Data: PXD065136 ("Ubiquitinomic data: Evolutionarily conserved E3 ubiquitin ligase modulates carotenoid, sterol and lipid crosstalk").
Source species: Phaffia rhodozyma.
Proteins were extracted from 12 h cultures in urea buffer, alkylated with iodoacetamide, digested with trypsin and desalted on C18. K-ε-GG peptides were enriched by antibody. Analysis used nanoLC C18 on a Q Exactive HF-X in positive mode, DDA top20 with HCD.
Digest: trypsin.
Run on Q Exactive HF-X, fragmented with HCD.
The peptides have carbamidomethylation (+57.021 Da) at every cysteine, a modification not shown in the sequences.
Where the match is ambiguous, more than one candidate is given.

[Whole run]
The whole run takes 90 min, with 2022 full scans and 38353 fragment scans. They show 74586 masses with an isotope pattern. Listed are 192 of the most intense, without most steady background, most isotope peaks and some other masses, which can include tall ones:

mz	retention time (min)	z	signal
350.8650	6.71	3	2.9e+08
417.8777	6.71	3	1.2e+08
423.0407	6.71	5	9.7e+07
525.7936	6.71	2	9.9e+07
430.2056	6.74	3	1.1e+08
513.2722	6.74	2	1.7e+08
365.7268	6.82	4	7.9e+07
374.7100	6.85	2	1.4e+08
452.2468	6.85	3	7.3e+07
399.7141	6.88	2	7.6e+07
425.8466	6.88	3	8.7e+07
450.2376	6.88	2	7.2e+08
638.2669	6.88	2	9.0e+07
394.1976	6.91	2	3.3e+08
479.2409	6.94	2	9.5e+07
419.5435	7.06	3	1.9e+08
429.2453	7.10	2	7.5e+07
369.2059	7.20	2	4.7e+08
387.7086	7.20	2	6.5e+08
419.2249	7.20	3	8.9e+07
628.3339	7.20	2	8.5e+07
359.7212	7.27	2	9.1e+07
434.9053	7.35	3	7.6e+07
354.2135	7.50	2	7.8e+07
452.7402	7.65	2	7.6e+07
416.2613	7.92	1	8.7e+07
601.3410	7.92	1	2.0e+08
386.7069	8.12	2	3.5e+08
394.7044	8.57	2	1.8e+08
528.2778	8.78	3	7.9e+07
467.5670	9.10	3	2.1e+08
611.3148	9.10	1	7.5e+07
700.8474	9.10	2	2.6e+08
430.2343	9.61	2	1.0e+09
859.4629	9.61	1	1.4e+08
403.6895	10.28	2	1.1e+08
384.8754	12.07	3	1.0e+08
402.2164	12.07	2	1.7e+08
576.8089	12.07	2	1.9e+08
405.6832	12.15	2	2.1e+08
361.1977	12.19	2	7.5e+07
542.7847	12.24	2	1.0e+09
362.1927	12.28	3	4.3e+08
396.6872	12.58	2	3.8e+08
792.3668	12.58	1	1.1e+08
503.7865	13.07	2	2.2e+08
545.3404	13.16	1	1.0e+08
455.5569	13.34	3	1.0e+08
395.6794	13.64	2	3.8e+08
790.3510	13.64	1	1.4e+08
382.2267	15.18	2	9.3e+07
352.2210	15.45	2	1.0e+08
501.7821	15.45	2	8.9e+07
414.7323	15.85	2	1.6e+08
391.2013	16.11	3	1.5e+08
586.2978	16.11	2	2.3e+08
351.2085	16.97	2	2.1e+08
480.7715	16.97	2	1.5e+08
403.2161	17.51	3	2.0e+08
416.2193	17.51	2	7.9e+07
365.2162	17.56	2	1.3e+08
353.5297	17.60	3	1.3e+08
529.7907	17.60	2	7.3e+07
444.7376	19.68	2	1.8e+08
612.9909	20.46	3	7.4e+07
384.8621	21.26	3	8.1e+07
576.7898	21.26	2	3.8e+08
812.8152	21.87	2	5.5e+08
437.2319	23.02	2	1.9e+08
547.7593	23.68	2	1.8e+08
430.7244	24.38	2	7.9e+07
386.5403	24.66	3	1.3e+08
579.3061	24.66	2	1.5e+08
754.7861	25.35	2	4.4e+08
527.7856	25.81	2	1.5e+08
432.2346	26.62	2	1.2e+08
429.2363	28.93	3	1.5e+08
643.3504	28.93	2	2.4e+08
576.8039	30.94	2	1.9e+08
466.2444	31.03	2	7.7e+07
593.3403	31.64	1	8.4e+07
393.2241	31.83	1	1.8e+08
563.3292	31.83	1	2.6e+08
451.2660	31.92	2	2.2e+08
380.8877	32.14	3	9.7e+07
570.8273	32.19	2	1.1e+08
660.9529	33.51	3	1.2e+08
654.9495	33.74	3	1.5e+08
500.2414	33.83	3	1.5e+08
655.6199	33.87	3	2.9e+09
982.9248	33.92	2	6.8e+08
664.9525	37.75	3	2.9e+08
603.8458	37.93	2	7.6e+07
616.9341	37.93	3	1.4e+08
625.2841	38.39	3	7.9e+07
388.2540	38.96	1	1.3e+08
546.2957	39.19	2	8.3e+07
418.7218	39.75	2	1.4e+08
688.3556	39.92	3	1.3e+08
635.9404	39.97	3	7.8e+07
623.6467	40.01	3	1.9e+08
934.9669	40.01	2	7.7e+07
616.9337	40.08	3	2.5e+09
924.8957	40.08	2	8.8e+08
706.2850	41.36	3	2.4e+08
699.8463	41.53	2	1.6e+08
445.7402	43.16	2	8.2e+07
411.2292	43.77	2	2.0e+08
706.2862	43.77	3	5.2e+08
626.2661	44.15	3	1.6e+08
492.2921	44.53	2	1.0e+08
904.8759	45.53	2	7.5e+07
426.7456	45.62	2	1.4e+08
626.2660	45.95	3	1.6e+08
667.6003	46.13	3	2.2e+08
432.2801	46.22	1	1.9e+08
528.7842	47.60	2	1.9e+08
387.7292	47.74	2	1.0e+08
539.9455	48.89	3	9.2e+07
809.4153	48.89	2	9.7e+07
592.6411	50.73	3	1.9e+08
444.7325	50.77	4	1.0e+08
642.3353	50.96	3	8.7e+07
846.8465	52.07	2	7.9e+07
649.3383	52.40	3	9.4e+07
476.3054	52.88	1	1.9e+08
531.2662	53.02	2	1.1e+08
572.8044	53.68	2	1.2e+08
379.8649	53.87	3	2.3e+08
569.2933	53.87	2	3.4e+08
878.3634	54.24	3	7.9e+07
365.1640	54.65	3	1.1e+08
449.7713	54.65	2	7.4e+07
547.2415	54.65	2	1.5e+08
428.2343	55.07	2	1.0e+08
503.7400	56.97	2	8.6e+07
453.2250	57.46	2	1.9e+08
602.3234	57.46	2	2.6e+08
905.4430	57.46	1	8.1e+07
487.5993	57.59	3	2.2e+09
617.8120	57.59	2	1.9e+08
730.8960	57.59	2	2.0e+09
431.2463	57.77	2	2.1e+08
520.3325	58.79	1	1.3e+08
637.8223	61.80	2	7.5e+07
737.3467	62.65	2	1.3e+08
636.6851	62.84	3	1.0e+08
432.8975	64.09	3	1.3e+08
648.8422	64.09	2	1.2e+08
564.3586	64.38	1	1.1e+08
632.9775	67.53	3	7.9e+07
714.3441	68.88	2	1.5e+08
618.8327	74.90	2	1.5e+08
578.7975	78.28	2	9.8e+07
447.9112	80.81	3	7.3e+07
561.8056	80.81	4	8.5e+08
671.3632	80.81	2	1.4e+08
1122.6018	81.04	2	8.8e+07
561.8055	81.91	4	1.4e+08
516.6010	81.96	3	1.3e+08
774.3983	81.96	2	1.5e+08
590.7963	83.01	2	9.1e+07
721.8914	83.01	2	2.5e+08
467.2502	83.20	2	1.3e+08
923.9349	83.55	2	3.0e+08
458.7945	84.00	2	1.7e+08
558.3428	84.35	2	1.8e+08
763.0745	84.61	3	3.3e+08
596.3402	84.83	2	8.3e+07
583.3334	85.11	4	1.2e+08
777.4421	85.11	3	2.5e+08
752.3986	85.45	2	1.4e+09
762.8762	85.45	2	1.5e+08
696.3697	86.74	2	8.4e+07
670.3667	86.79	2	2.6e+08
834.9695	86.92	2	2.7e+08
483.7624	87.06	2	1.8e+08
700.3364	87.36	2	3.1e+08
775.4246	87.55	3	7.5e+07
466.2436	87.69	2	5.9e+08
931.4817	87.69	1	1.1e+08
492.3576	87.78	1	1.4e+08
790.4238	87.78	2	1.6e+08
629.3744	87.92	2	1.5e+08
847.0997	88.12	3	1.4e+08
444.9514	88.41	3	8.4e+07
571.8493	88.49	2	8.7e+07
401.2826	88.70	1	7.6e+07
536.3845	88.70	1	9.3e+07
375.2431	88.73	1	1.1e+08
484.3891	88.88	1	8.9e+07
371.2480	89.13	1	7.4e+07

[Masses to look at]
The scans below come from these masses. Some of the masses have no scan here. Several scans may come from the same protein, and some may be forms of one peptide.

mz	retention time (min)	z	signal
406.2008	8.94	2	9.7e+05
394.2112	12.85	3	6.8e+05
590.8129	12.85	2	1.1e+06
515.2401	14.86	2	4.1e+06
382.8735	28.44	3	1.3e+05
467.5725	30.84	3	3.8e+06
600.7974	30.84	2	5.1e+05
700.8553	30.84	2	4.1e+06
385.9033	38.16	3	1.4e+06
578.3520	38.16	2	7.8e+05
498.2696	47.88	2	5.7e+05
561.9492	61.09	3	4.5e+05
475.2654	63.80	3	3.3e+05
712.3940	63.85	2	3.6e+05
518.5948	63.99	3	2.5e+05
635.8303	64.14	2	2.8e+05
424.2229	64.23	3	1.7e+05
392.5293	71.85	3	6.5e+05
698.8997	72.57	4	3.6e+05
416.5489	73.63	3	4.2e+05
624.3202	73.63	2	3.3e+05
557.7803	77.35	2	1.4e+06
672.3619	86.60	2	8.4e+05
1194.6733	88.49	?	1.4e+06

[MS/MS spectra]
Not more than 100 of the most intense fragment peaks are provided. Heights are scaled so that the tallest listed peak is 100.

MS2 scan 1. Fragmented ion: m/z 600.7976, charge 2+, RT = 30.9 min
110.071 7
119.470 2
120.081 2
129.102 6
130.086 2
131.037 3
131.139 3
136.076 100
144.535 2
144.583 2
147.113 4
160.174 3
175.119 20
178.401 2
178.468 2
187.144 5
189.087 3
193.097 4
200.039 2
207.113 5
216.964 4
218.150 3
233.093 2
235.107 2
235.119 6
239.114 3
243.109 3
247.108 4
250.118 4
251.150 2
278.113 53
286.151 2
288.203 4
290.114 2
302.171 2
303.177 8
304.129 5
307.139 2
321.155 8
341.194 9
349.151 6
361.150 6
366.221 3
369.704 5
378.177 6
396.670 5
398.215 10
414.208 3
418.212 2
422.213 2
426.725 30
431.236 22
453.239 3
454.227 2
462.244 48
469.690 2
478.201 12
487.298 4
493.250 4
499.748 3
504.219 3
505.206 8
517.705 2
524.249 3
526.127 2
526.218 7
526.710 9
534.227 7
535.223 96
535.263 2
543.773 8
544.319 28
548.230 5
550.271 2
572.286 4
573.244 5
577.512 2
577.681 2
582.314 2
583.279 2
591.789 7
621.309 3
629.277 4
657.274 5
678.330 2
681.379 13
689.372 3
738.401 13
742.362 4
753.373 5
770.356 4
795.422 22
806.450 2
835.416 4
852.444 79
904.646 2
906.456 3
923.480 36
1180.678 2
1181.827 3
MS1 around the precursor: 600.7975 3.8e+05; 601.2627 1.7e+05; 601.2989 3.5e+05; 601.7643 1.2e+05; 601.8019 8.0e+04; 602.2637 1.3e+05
Best candidate: GGYAGGGHLQQR
Confidence: high
Alternative assignments: none
Fragment ions:
m/z 110.071: imm. H
m/z 136.076: imm. Y
m/z 175.119: y1
m/z 207.113: int(YA-CO)
m/z 235.107: int(YA)
m/z 243.109: int(AGGG)
m/z 250.118: a3
m/z 251.150: int(HL)
m/z 278.113: b3
m/z 286.151: y2-NH3
m/z 303.177: y2
m/z 321.155: a4
m/z 349.151: b4
m/z 369.704: y6²⁺
m/z 398.215: y7²⁺
m/z 414.208: y3-NH3
m/z 418.212: y8-NH3²⁺
m/z 426.725: y8²⁺
m/z 431.236: y3
m/z 462.244: y9²⁺
m/z 535.263: y10-NH3²⁺
m/z 543.773: y10²⁺
m/z 544.319: y4
m/z 572.286: y11²⁺
m/z 591.789: prec-H2O²⁺
m/z 629.277: a8
m/z 657.274: b8
m/z 681.379: y5
m/z 738.401: y6
m/z 742.362: a9
m/z 770.356: b9
m/z 795.422: y7
m/z 835.416: y8-NH3
m/z 852.444: y8
m/z 906.456: y9-NH3
m/z 923.480: y9

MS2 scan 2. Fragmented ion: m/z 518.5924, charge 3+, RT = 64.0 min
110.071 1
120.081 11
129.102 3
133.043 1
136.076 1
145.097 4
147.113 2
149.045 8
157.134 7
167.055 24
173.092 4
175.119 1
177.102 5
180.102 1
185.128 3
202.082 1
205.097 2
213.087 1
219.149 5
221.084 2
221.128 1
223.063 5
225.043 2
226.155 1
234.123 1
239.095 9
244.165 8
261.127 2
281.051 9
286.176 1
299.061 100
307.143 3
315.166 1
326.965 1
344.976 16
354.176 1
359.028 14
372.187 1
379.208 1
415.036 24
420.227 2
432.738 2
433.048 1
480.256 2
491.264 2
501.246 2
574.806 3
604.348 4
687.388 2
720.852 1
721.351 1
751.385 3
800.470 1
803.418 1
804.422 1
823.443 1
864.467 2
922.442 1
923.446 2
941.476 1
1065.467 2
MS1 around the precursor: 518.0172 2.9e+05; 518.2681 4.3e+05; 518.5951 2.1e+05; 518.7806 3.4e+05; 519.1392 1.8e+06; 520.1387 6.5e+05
Best candidate: GFSNPDLTK[GG]TFGR
Confidence: fairly high
Alternative assignments: none
Fragment ions:
m/z 120.081: imm. F
m/z 175.119: y1
m/z 177.102: a2
m/z 205.097: b2
m/z 379.208: y3
m/z 480.256: y4
m/z 574.806: y9²⁺
m/z 823.443: y6
Another precursor seems to contribute: TALM[Oxidation]LALCK (2+), giving y1 147.113, b2 173.092, b3 286.176, y2 307.143, y3 420.227, y4 491.264, y5 604.348, y6 751.385, y7 864.467

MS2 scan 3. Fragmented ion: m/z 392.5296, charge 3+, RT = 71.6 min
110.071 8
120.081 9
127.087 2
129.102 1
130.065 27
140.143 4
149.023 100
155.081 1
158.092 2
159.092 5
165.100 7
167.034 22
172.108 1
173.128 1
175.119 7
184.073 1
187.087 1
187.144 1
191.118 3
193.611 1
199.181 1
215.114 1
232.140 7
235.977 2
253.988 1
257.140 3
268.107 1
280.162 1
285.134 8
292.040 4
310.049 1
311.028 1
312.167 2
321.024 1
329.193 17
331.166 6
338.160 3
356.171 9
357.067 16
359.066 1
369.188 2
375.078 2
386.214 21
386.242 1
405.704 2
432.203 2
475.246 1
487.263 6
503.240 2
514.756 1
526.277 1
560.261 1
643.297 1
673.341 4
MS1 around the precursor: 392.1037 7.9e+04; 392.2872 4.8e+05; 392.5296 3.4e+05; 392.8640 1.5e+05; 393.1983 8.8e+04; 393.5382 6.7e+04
Best candidate: AFHFWTGPGR
Confidence: high
Alternative assignments: none
Fragment ions:
m/z 110.071: imm. H
m/z 120.081: imm. F
m/z 158.092: y1-NH3
m/z 159.092: imm. W
m/z 165.100: y3²⁺
m/z 175.119: y1
m/z 191.118: a2
m/z 193.611: y4²⁺
m/z 215.114: y2-NH3
m/z 232.140: y2
m/z 312.167: y3-NH3
m/z 329.193: y3
m/z 338.160: b3-H2O
m/z 356.171: b3
m/z 369.188: y4-NH3
m/z 386.214: y4
m/z 432.203: int(FHF)
m/z 475.246: a4
m/z 487.263: y5
m/z 503.240: b4
m/z 673.341: y6

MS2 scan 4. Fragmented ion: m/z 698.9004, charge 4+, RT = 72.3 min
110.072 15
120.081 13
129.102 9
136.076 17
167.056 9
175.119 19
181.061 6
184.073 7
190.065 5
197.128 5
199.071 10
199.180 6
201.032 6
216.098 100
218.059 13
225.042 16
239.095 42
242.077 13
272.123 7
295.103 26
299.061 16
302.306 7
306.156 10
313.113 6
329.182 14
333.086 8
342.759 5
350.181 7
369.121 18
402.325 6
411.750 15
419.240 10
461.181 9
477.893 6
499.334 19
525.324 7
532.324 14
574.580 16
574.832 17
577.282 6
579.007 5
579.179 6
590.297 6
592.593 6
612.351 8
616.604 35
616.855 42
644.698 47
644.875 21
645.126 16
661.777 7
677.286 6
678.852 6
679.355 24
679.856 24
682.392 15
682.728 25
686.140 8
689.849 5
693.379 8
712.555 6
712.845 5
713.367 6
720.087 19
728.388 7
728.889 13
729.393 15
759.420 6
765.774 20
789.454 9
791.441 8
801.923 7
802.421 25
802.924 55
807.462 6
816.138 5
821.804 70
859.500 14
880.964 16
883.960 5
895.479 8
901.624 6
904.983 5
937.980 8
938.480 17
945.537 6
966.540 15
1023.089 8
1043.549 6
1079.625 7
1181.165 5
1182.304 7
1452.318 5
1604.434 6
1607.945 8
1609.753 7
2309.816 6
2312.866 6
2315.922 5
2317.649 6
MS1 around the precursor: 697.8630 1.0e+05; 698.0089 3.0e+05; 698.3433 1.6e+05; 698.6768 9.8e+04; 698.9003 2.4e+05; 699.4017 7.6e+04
Best candidate: SQLPAHLLPPRPVPTTTYPTVPRPR at M+1
Confidence: high
Alternative assignments: none
Fragment ions:
m/z 110.072: imm. H
m/z 136.076: imm. Y
m/z 175.119: y1
m/z 199.071: b2-NH3
m/z 216.098: b2
m/z 306.156: int(PAH)
m/z 329.182: b3
m/z 411.750: y7²⁺
m/z 419.240: int(LPAH)
m/z 525.324: y4
m/z 532.324: int(PAHLL)
m/z 612.351: y16³⁺
m/z 616.604: y22⁴⁺
m/z 616.855: y22⁴⁺+i
m/z 644.698: y17³⁺
m/z 644.875: y23⁴⁺
m/z 645.126: y23⁴⁺+i
m/z 682.392: y18³⁺
m/z 682.728: y18³⁺+i
m/z 693.379: y12²⁺
m/z 720.087: y19³⁺
m/z 765.774: y20³⁺
m/z 789.454: y21³⁺
m/z 791.441: y14²⁺
m/z 821.804: y22³⁺
m/z 859.500: y23³⁺
m/z 966.540: y17²⁺
m/z 1023.089: y18²⁺
m/z 1079.625: y19²⁺

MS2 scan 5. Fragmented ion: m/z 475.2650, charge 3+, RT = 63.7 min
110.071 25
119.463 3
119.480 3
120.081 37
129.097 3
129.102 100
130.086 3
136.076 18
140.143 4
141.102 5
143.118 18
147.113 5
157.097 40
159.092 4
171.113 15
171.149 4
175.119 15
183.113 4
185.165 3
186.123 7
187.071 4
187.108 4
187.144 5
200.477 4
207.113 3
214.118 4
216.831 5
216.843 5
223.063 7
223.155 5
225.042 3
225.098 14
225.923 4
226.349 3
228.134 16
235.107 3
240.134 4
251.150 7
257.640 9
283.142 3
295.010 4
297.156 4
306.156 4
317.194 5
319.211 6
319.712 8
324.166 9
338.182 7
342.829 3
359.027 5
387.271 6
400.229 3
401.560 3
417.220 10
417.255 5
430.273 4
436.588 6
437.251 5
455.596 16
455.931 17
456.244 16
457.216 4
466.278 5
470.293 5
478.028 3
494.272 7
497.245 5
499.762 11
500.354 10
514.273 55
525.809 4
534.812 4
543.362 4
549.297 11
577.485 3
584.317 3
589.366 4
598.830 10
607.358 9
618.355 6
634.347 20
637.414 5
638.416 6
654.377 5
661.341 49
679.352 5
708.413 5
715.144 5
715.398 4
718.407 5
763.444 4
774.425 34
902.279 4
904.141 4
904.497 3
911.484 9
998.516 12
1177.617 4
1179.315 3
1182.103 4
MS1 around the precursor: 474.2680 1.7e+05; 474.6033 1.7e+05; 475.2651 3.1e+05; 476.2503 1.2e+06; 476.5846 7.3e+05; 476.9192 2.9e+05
Best candidate: GVAVVSHIFPGGQR
Confidence: high
Alternative assignments: none
Fragment ions:
m/z 110.071: imm. H
m/z 120.081: imm. F
m/z 129.102: a2
m/z 143.118: int(VA-CO)
m/z 157.097: b2
m/z 171.113: int(VA)
m/z 175.119: y1
m/z 187.108: int(VS)
m/z 223.155: int(HI-CO)
m/z 225.098: int(SH)
m/z 228.134: b3
m/z 251.150: int(HI)
m/z 257.640: y5²⁺
m/z 306.156: int(VSH-H2O)
m/z 324.166: int(VSH)
m/z 338.182: int(SHI)
m/z 417.220: y4
m/z 437.251: int(VSHI)
m/z 456.244: y8²⁺
m/z 497.245: y5-NH3
m/z 499.762: y9²⁺
m/z 514.273: y5
m/z 549.297: y10²⁺
m/z 598.830: y11²⁺
m/z 634.347: y12²⁺
m/z 661.341: y6
m/z 763.444: b8
m/z 774.425: y7
m/z 911.484: y8
m/z 998.516: y9

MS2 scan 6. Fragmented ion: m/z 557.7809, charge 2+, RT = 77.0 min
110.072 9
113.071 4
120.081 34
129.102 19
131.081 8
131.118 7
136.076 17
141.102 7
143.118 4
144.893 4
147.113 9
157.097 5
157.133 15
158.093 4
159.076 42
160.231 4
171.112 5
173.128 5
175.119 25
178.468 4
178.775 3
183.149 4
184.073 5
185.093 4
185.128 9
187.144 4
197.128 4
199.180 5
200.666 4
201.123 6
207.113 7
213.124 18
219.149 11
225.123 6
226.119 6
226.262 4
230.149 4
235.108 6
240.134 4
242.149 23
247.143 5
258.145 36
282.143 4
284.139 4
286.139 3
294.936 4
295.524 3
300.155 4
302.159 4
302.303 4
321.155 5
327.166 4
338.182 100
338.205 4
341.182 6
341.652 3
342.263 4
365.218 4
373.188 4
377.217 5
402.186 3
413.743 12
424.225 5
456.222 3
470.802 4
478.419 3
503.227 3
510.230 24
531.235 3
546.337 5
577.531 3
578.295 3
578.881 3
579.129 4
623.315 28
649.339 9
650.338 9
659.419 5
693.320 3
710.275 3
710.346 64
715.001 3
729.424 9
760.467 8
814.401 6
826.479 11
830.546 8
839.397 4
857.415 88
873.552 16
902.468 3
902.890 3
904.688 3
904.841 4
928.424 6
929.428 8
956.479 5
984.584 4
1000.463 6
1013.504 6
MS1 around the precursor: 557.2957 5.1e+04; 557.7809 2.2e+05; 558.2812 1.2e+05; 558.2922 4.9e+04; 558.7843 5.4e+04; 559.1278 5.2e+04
Best candidate: TGVFSLGDYR
Confidence: high
Alternative assignments: none
Fragment ions:
m/z 120.081: imm. F
m/z 129.102: int(GV-CO)
m/z 131.081: a2
m/z 136.076: imm. Y
m/z 143.118: int(LG-CO)
m/z 157.097: int(GV)
m/z 158.093: y1-NH3
m/z 159.076: b2
m/z 171.112: int(LG)
m/z 173.128: int(SL-CO)
m/z 175.119: y1
m/z 201.123: int(SL)
m/z 207.113: int(FS-CO)
m/z 219.149: int(VF-CO)
m/z 230.149: a3
m/z 235.108: int(FS)
m/z 240.134: b3-H2O
m/z 247.143: int(VF)
m/z 258.145: b3
m/z 286.139: int(LGD)
m/z 321.155: y2-NH3
m/z 338.182: y2
m/z 510.230: y4
m/z 623.315: y5
m/z 693.320: y6-NH3
m/z 710.346: y6
m/z 839.397: y7-H2O
m/z 857.415: y7
m/z 956.479: y8
m/z 1013.504: y9

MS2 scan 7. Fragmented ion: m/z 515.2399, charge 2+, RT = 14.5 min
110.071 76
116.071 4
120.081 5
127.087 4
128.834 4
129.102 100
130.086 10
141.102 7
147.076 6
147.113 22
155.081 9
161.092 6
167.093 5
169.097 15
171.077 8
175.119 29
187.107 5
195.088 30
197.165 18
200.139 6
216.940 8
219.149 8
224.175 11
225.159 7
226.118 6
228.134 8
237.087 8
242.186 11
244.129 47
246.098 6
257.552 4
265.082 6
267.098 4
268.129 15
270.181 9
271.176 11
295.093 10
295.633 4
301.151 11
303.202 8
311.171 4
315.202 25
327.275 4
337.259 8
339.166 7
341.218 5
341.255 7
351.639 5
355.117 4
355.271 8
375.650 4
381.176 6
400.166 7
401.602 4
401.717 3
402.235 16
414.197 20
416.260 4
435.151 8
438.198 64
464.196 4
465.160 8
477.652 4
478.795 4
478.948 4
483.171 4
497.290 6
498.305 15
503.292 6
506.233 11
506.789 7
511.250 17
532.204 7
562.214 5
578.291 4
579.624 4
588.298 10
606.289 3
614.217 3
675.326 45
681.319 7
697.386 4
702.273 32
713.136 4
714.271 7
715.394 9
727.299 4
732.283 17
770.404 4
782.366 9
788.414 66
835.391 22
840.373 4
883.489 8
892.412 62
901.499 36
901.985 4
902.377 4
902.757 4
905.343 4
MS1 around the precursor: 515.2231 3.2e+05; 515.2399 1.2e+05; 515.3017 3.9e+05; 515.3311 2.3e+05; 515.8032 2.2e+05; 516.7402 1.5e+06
Best candidate: HGCCVLQR
Confidence: high
Alternative assignments: none
Fragment ions:
m/z 110.071: imm. H
m/z 167.093: a2
m/z 175.119: y1
m/z 195.088: b2
m/z 341.218: int(VLQ)
m/z 355.117: b3
m/z 416.260: y3
m/z 438.198: y7-NH3²⁺
m/z 498.305: y4-NH3
m/z 506.233: prec-H2O²⁺
m/z 614.217: b5
m/z 727.299: b6
m/z 835.391: y6
m/z 892.412: y7
Another precursor seems to contribute: KLISGESPAK (2+), giving y1 147.113, b2 242.186, y3 315.202, b3 355.271, y4 402.235, y6 588.298, y7 675.326, b7 715.394, y8 788.414, b9 883.489, y9 901.499

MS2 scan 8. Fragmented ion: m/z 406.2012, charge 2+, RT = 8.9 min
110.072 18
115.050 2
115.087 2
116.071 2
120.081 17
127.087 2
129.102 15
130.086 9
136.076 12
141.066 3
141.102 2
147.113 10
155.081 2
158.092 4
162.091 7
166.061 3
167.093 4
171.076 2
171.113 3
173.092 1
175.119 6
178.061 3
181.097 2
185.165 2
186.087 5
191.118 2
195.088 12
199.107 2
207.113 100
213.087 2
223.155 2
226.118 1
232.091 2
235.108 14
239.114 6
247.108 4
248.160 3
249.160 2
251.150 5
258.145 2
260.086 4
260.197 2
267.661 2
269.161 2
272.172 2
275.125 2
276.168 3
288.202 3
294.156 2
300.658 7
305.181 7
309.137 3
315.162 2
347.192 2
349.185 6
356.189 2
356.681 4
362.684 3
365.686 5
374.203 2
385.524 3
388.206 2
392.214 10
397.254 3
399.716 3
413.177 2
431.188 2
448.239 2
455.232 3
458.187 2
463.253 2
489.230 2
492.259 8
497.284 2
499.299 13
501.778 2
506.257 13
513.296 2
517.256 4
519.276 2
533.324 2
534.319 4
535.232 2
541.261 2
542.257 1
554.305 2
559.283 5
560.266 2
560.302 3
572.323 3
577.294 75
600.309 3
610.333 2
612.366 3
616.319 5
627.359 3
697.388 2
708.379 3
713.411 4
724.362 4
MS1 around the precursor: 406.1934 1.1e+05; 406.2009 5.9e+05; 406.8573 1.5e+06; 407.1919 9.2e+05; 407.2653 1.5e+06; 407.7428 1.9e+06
Best candidate: SFANSGTK
Confidence: high
Alternative assignments: none
Fragment ions:
m/z 120.081: imm. F
m/z 129.102: y1-H2O
m/z 130.086: y1-NH3
m/z 147.113: y1
m/z 158.092: int(AN-CO)
m/z 186.087: int(AN)
m/z 207.113: a2
m/z 235.108: b2
m/z 248.160: y2
m/z 305.181: y3
m/z 362.684: y7²⁺
m/z 374.203: y4-H2O
m/z 392.214: y4
m/z 489.230: y5-NH3
m/z 506.257: y5
m/z 559.283: y6-H2O
m/z 560.266: y6-NH3
m/z 577.294: y6
m/z 724.362: y7

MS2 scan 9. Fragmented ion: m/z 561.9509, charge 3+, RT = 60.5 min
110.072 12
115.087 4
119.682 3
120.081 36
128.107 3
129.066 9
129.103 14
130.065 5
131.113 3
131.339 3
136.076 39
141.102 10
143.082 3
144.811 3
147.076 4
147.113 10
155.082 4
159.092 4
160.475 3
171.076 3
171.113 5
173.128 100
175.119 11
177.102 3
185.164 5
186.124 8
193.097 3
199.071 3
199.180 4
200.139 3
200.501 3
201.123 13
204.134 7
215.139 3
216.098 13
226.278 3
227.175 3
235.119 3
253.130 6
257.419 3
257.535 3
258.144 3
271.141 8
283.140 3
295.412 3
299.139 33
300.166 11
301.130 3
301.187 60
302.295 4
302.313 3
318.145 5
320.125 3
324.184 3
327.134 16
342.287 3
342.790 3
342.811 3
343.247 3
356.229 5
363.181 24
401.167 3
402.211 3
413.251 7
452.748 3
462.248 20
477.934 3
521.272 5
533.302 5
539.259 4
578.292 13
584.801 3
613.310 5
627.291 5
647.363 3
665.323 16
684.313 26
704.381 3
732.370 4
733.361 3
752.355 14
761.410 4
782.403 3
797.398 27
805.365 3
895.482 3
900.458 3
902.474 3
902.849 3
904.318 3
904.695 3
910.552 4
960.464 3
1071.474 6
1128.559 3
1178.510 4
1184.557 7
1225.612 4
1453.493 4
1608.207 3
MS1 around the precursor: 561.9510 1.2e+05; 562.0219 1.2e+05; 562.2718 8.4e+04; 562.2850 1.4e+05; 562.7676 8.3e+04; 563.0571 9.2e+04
Best candidate: SIGK[GG]LDGFSSGGYPGK
Confidence: high
Alternative assignments: none
Fragment ions:
m/z 120.081: imm. F
m/z 129.103: y1-H2O
m/z 136.076: imm. Y
m/z 147.113: y1
m/z 155.082: int(PG)
m/z 171.113: int(IG)
m/z 173.128: a2
m/z 186.124: y2-H2O
m/z 201.123: b2
m/z 204.134: y2
m/z 258.144: b3
m/z 300.166: int(GK[GG])
m/z 301.187: y3
m/z 318.145: int(GYP)
m/z 320.125: int(DGF)
m/z 356.229: int(K[GG]L)
m/z 413.251: int(IGK[GG])
m/z 521.272: y5
m/z 578.292: y6
m/z 665.323: y7
m/z 733.361: y14-H2O²⁺
m/z 752.355: y8
m/z 1071.474: y11
m/z 1184.557: y12

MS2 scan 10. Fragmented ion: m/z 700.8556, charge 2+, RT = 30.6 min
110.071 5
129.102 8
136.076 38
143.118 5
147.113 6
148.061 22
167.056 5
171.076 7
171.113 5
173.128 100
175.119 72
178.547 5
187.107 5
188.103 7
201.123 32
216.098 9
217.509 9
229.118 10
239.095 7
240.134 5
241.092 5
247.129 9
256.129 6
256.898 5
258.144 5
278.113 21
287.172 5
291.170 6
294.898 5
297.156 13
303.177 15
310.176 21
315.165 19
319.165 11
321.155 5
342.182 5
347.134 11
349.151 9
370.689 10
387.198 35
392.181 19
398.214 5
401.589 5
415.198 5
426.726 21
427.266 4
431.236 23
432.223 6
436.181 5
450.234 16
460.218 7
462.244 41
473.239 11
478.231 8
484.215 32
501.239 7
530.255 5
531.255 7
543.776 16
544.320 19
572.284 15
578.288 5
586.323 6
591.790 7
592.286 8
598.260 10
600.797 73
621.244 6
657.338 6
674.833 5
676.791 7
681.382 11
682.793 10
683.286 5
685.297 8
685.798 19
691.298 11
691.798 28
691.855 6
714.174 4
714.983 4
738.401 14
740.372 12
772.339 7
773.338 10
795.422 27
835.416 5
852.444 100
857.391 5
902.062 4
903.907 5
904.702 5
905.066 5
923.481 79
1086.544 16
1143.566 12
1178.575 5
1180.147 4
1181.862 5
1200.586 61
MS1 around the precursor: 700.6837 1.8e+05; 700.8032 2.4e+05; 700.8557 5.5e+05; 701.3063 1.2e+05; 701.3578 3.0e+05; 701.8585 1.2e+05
Relative to scan 1, this peptide measures about 200.12 Da heavier. The two peak together, so the shorter may have broken off the longer in the ion source. Recurring here: scan 1's y7, y7²⁺, y8, y8²⁺, y9, y9²⁺, y10²⁺ and y11²⁺. Moved by the same mass: scan 1's b3 to 478.231 (b5 here), b8 to 857.391 (b10 here).
Best candidate: SIGGYAGGGHLQQR
Confidence: high
Alternative assignments: none
Fragment ions:
m/z 110.071: imm. H
m/z 136.076: imm. Y
m/z 143.118: int(IG-CO)
m/z 171.113: int(IG)
m/z 173.128: a2
m/z 175.119: y1
m/z 201.123: b2
m/z 240.134: b3-H2O
m/z 258.144: b3
m/z 278.113: int(GGY)
m/z 287.172: a4
m/z 297.156: b4-H2O
m/z 303.177: y2
m/z 315.165: b4
m/z 349.151: int(GGYA)
m/z 398.214: y7²⁺
m/z 426.726: y8²⁺
m/z 431.236: y3
m/z 450.234: a5
m/z 460.218: b5-H2O
m/z 462.244: y9²⁺
m/z 478.231: b5
m/z 531.255: b6-H2O
m/z 543.776: y10²⁺
m/z 544.320: y4
m/z 572.284: y11²⁺
m/z 592.286: y12-NH3²⁺
m/z 600.797: y12²⁺
m/z 657.338: y13²⁺
m/z 681.382: y5
m/z 691.855: prec-H2O²⁺
m/z 738.401: y6
m/z 795.422: y7
m/z 835.416: y8-NH3
m/z 852.444: y8
m/z 857.391: b10
m/z 923.481: y9
m/z 1086.544: y10
m/z 1143.566: y11
m/z 1200.586: y12

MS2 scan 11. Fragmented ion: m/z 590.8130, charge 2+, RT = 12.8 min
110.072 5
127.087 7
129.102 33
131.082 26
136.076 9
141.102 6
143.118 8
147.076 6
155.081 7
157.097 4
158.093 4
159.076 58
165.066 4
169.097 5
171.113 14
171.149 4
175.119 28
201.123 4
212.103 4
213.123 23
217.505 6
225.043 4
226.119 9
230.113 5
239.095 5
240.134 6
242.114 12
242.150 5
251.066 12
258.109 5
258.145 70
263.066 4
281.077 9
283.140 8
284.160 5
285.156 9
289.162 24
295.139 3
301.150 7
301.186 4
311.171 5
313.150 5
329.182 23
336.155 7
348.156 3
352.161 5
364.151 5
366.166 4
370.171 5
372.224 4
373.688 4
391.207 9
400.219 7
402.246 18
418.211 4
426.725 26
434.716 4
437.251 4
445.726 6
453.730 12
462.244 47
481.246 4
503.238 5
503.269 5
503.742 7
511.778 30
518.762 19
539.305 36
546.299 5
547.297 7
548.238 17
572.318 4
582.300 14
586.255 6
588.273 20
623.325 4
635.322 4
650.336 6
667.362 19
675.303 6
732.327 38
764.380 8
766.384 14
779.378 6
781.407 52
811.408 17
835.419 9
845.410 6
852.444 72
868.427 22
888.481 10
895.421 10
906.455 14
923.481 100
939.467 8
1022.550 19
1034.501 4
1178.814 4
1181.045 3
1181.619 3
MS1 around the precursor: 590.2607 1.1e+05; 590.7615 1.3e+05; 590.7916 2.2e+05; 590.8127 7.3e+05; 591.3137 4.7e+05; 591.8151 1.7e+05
Best candidate: SAVAANQHLNR
Confidence: high
Alternative assignments: none
Fragment ions:
m/z 110.072: imm. H
m/z 131.082: a2
m/z 143.118: int(AV-CO)
m/z 158.093: y1-NH3
m/z 159.076: b2
m/z 171.113: int(AV)
m/z 175.119: y1
m/z 240.134: b3-H2O
m/z 242.150: int(AVA)
m/z 258.145: b3
m/z 289.162: y2
m/z 301.186: a4
m/z 311.171: b4-H2O
m/z 329.182: b4
m/z 372.224: a5
m/z 391.207: y6²⁺
m/z 400.219: b5
m/z 402.246: y3
m/z 418.211: y7-NH3²⁺
m/z 426.725: y7²⁺
m/z 453.730: y8-NH3²⁺
m/z 462.244: y8²⁺
m/z 503.269: y9-NH3²⁺
m/z 511.778: y9²⁺
m/z 539.305: y4
m/z 547.297: y10²⁺
m/z 582.300: prec-NH3²⁺
m/z 650.336: y5-NH3
m/z 667.362: y5
m/z 764.380: y6-NH3
m/z 779.378: b8
m/z 781.407: y6
m/z 835.419: y7-NH3
m/z 852.444: y7
m/z 906.455: y8-NH3
m/z 923.481: y8
m/z 1022.550: y9

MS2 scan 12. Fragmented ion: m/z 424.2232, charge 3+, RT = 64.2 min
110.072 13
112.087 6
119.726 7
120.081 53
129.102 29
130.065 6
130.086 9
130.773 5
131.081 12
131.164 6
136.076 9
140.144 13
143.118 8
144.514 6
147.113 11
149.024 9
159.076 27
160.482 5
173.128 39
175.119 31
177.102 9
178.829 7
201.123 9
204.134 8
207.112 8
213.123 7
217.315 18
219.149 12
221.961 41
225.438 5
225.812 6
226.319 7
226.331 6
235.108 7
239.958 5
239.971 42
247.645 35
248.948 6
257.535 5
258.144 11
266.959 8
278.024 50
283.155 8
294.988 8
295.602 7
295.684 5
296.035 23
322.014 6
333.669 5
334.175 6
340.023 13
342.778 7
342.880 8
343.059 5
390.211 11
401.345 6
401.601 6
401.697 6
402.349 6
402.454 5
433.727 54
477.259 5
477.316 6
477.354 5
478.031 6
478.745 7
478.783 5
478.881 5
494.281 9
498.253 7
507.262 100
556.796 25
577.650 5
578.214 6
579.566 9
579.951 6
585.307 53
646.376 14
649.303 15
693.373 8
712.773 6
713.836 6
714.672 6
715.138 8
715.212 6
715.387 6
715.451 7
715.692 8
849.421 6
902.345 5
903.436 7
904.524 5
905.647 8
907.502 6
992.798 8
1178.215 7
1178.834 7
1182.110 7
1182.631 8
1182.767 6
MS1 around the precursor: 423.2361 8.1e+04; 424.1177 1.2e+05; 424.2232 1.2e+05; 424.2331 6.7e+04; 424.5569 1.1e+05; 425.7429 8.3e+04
Against scan 6, this peptide measures about 156.10 Da heavier. The peaks in common include that scan's b2, b3 and y1. Moved by the same mass: scan 6's y2 to 494.281 (y3 here).
Best candidate: TGVFSLGDYRR
Confidence: high
Alternative assignments: none
Fragment ions:
m/z 112.087: imm. R-NH3
m/z 120.081: imm. F
m/z 131.081: a2
m/z 136.076: imm. Y
m/z 159.076: b2
m/z 175.119: y1
m/z 247.645: y3²⁺
m/z 258.144: b3
m/z 333.669: y5²⁺
m/z 334.175: int(VFS)
m/z 390.211: y6²⁺
m/z 433.727: y7²⁺
m/z 477.259: y3-NH3
m/z 494.281: y3
m/z 498.253: y8-H2O²⁺
m/z 507.262: y8²⁺
m/z 556.796: y9²⁺
m/z 585.307: y10²⁺
m/z 649.303: y5-NH3
m/z 849.421: y7-NH3

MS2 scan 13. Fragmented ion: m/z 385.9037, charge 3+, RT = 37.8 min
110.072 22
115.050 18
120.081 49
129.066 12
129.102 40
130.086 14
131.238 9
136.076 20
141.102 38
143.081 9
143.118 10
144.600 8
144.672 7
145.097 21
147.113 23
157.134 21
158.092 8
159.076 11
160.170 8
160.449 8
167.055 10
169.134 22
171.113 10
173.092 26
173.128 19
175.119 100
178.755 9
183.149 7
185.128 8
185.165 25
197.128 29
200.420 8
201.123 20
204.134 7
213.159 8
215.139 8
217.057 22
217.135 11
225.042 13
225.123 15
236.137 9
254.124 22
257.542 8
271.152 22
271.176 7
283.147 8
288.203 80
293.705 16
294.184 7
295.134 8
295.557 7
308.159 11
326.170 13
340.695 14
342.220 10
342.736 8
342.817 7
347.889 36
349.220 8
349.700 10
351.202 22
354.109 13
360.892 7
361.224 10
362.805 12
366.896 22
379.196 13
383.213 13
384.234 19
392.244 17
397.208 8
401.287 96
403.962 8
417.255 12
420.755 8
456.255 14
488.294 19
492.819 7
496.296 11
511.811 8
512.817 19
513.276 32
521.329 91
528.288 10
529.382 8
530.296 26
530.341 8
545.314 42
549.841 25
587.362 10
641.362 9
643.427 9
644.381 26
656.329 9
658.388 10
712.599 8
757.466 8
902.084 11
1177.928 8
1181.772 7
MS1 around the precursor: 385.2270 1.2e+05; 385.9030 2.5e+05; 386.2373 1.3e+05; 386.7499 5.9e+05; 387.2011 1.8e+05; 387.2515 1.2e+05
Best candidate: NRLEK[GG]LLR
Confidence: high
Alternative assignments: none
Fragment ions:
m/z 158.092: y1-NH3
m/z 175.119: y1
m/z 254.124: b2-NH3
m/z 271.152: b2
m/z 271.176: y2-NH3
m/z 288.203: y2
m/z 347.889: y7³⁺
m/z 384.234: b3
m/z 401.287: y3
m/z 512.817: y7-NH3²⁺
m/z 513.276: b4
m/z 521.329: y7²⁺
m/z 643.427: y4

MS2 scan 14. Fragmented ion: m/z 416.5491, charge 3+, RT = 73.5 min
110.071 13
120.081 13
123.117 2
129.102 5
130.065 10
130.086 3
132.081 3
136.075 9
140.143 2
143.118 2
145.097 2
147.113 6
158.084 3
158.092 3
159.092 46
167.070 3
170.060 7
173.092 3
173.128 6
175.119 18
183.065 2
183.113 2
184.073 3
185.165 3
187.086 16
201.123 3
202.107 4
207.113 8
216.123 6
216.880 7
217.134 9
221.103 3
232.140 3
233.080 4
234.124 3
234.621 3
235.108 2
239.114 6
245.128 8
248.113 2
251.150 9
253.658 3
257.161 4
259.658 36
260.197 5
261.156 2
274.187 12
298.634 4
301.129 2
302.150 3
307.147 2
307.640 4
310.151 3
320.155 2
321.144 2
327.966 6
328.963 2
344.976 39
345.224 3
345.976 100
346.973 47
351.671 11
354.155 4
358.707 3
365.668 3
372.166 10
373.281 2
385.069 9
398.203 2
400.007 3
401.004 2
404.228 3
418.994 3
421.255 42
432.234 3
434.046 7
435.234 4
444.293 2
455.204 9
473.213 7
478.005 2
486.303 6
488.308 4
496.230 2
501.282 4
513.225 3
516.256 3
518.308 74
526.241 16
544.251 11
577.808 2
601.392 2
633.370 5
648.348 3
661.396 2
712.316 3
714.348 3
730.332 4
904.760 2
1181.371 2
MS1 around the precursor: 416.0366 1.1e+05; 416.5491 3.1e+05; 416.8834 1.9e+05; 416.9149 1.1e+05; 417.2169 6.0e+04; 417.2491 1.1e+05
Best candidate: AYHTAWPFVR
Confidence: high
Alternative assignments: none
Fragment ions:
m/z 110.071: imm. H
m/z 120.081: imm. F
m/z 136.075: imm. Y
m/z 145.097: int(TA-CO)
m/z 158.092: y1-NH3
m/z 159.092: imm. W
m/z 173.092: int(TA)
m/z 175.119: y1
m/z 207.113: a2
m/z 217.134: int(PF-CO)
m/z 221.103: int(HT-H2O)
m/z 235.108: b2
m/z 239.114: int(HT)
m/z 245.128: int(PF)
m/z 257.161: y2-NH3
m/z 259.658: y4²⁺
m/z 274.187: y2
m/z 301.129: int(YH)
m/z 310.151: int(HTA)
m/z 354.155: b3-H2O
m/z 365.668: b6²⁺
m/z 372.166: b3
m/z 404.228: y3-NH3
m/z 421.255: y3
m/z 455.204: b4-H2O
m/z 473.213: b4
m/z 496.230: int(HTAW)
m/z 501.282: y4-NH3
m/z 516.256: a5
m/z 518.308: y4
m/z 526.241: b5-H2O
m/z 544.251: b5
m/z 712.316: b6-H2O
m/z 730.332: b6

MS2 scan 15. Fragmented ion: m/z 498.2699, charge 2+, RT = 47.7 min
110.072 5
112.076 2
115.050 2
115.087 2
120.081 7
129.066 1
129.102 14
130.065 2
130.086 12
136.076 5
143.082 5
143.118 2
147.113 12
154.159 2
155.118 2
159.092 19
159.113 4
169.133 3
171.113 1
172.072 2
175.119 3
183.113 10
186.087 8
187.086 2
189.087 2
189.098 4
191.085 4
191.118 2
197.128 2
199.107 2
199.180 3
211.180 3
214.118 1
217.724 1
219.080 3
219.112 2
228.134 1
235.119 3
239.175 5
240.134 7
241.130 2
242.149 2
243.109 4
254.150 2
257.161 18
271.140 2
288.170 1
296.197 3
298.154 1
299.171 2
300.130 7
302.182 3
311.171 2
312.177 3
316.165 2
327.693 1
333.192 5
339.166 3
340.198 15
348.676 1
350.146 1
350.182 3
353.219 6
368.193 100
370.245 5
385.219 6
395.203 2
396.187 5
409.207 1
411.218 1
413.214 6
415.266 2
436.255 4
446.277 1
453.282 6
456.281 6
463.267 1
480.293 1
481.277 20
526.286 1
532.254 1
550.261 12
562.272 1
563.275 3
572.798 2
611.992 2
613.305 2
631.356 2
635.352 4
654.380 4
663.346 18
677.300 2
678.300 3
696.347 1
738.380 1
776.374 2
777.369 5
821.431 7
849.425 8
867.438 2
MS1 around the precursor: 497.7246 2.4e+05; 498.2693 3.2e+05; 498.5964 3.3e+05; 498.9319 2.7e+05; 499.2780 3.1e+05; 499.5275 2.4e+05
Best candidate: TRYELWK
Confidence: fairly high
Alternative assignments: none
Fragment ions:
m/z 129.102: y1-H2O
m/z 130.086: y1-NH3
m/z 136.076: imm. Y
m/z 147.113: y1
m/z 159.092: imm. W
m/z 241.130: b2-NH3
m/z 316.165: y2-NH3
m/z 333.192: y2
m/z 446.277: y3
m/z 532.254: b4-H2O
m/z 550.261: b4
m/z 635.352: a5
m/z 663.346: b5
m/z 738.380: y5
m/z 821.431: a6
m/z 849.425: b6

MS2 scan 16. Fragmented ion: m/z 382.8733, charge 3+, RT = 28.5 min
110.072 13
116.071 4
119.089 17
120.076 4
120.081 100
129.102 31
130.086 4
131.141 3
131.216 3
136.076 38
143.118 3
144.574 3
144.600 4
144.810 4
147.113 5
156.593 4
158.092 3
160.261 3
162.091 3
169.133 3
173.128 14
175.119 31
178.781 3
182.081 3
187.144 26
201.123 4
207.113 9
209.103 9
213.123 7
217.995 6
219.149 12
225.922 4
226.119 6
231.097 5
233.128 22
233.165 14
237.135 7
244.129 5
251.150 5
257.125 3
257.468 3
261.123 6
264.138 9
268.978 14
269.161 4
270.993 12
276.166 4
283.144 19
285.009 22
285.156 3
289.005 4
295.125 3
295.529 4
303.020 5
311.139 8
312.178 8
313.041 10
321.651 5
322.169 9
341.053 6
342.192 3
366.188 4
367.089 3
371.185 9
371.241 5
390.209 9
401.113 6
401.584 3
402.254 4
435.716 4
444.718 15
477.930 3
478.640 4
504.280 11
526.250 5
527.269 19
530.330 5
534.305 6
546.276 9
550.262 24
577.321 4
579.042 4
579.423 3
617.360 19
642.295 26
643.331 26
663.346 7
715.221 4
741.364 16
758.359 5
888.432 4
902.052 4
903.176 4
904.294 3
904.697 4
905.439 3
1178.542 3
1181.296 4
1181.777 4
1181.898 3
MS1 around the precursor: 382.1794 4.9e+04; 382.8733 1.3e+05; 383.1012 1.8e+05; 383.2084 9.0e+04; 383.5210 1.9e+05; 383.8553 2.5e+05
Best candidate: FLKDPYAHR
Confidence: fairly high
Alternative assignments: none
Fragment ions:
m/z 110.072: imm. H
m/z 120.081: imm. F
m/z 136.076: imm. Y
m/z 156.593: y2²⁺
m/z 158.092: y1-NH3
m/z 175.119: y1
m/z 233.165: a2
m/z 244.129: b4-NH3²⁺
m/z 312.178: y2
m/z 322.169: y5²⁺
m/z 366.188: y3-NH3
m/z 371.241: b3-H2O
m/z 504.280: b4
m/z 546.276: y4
m/z 643.331: y5
m/z 758.359: y6

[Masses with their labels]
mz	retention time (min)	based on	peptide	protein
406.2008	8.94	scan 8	SFANSGTK	Arm repeat-containing protein (A0A0F7STL7)
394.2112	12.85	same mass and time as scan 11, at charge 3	SAVAANQHLNR	Arm repeat-containing protein (A0A0F7STL7)
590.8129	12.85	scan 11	SAVAANQHLNR	Arm repeat-containing protein (A0A0F7STL7)
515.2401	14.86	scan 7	HGCCVLQR	Arm repeat-containing protein (A0A0F7STL7)
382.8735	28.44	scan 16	FLKDPYAHR	Cytoplasm protein (A0A0F7SK04)
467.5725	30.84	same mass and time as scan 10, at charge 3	SIGGYAGGGHLQQR	Arm repeat-containing protein (A0A0F7STL7)
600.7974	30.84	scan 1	GGYAGGGHLQQR	Arm repeat-containing protein (A0A0F7STL7)
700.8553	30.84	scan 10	SIGGYAGGGHLQQR	Arm repeat-containing protein (A0A0F7STL7)
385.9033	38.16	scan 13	NRLEK[GG]LLR	Arm repeat-containing protein (A0A0F7STL7)
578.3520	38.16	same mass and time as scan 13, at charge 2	NRLEK[GG]LLR	Arm repeat-containing protein (A0A0F7STL7)
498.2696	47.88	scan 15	TRYELWK	Cytoplasm protein (A0A0F7SK04)
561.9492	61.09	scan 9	SIGK[GG]LDGFSSGGYPGK	Arm repeat-containing protein (A0A0F7STL7)
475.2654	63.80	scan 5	GVAVVSHIFPGGQR	Cytoplasm protein (A0A0F7SK04)
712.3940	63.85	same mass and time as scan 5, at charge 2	GVAVVSHIFPGGQR	Cytoplasm protein (A0A0F7SK04)
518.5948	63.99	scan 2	GFSNPDLTK[GG]TFGR	Arm repeat-containing protein (A0A0F7STL7)
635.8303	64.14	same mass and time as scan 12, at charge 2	TGVFSLGDYRR	Cytoplasm protein (A0A0F7SK04)
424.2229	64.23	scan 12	TGVFSLGDYRR	Cytoplasm protein (A0A0F7SK04)
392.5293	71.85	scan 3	AFHFWTGPGR	Cytoplasm protein (A0A0F7SK04)
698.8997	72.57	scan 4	SQLPAHLLPPRPVPTTTYPTVPRPR at M+1	Ribonuclease III domain (A0A0F7SFG7)
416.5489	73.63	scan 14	AYHTAWPFVR	Cytoplasm protein (A0A0F7SK04)
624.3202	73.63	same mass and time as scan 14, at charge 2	AYHTAWPFVR	Cytoplasm protein (A0A0F7SK04)
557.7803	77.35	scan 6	TGVFSLGDYR	Cytoplasm protein (A0A0F7SK04)
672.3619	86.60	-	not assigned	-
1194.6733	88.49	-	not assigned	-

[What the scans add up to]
- Scans 1, 2, 7, 8, 9, 10, 11 and 13: 8 peptides of Arm repeat-containing protein (A0A0F7STL7, Phaffia rhodozyma). These scans cover residues 113-120, 182-197, 253-263, 363-375, 626-633, 726-733 and 880-893 of its 952 residues.
- Scans 3, 5, 6, 12, 14, 15 and 16: 7 peptides of Cytoplasm protein (A0A0F7SK04, Phaffia rhodozyma). These scans cover residues 49-59, 120-126, 300-309, 347-355, 431-440 and 461-474 of its 518 residues.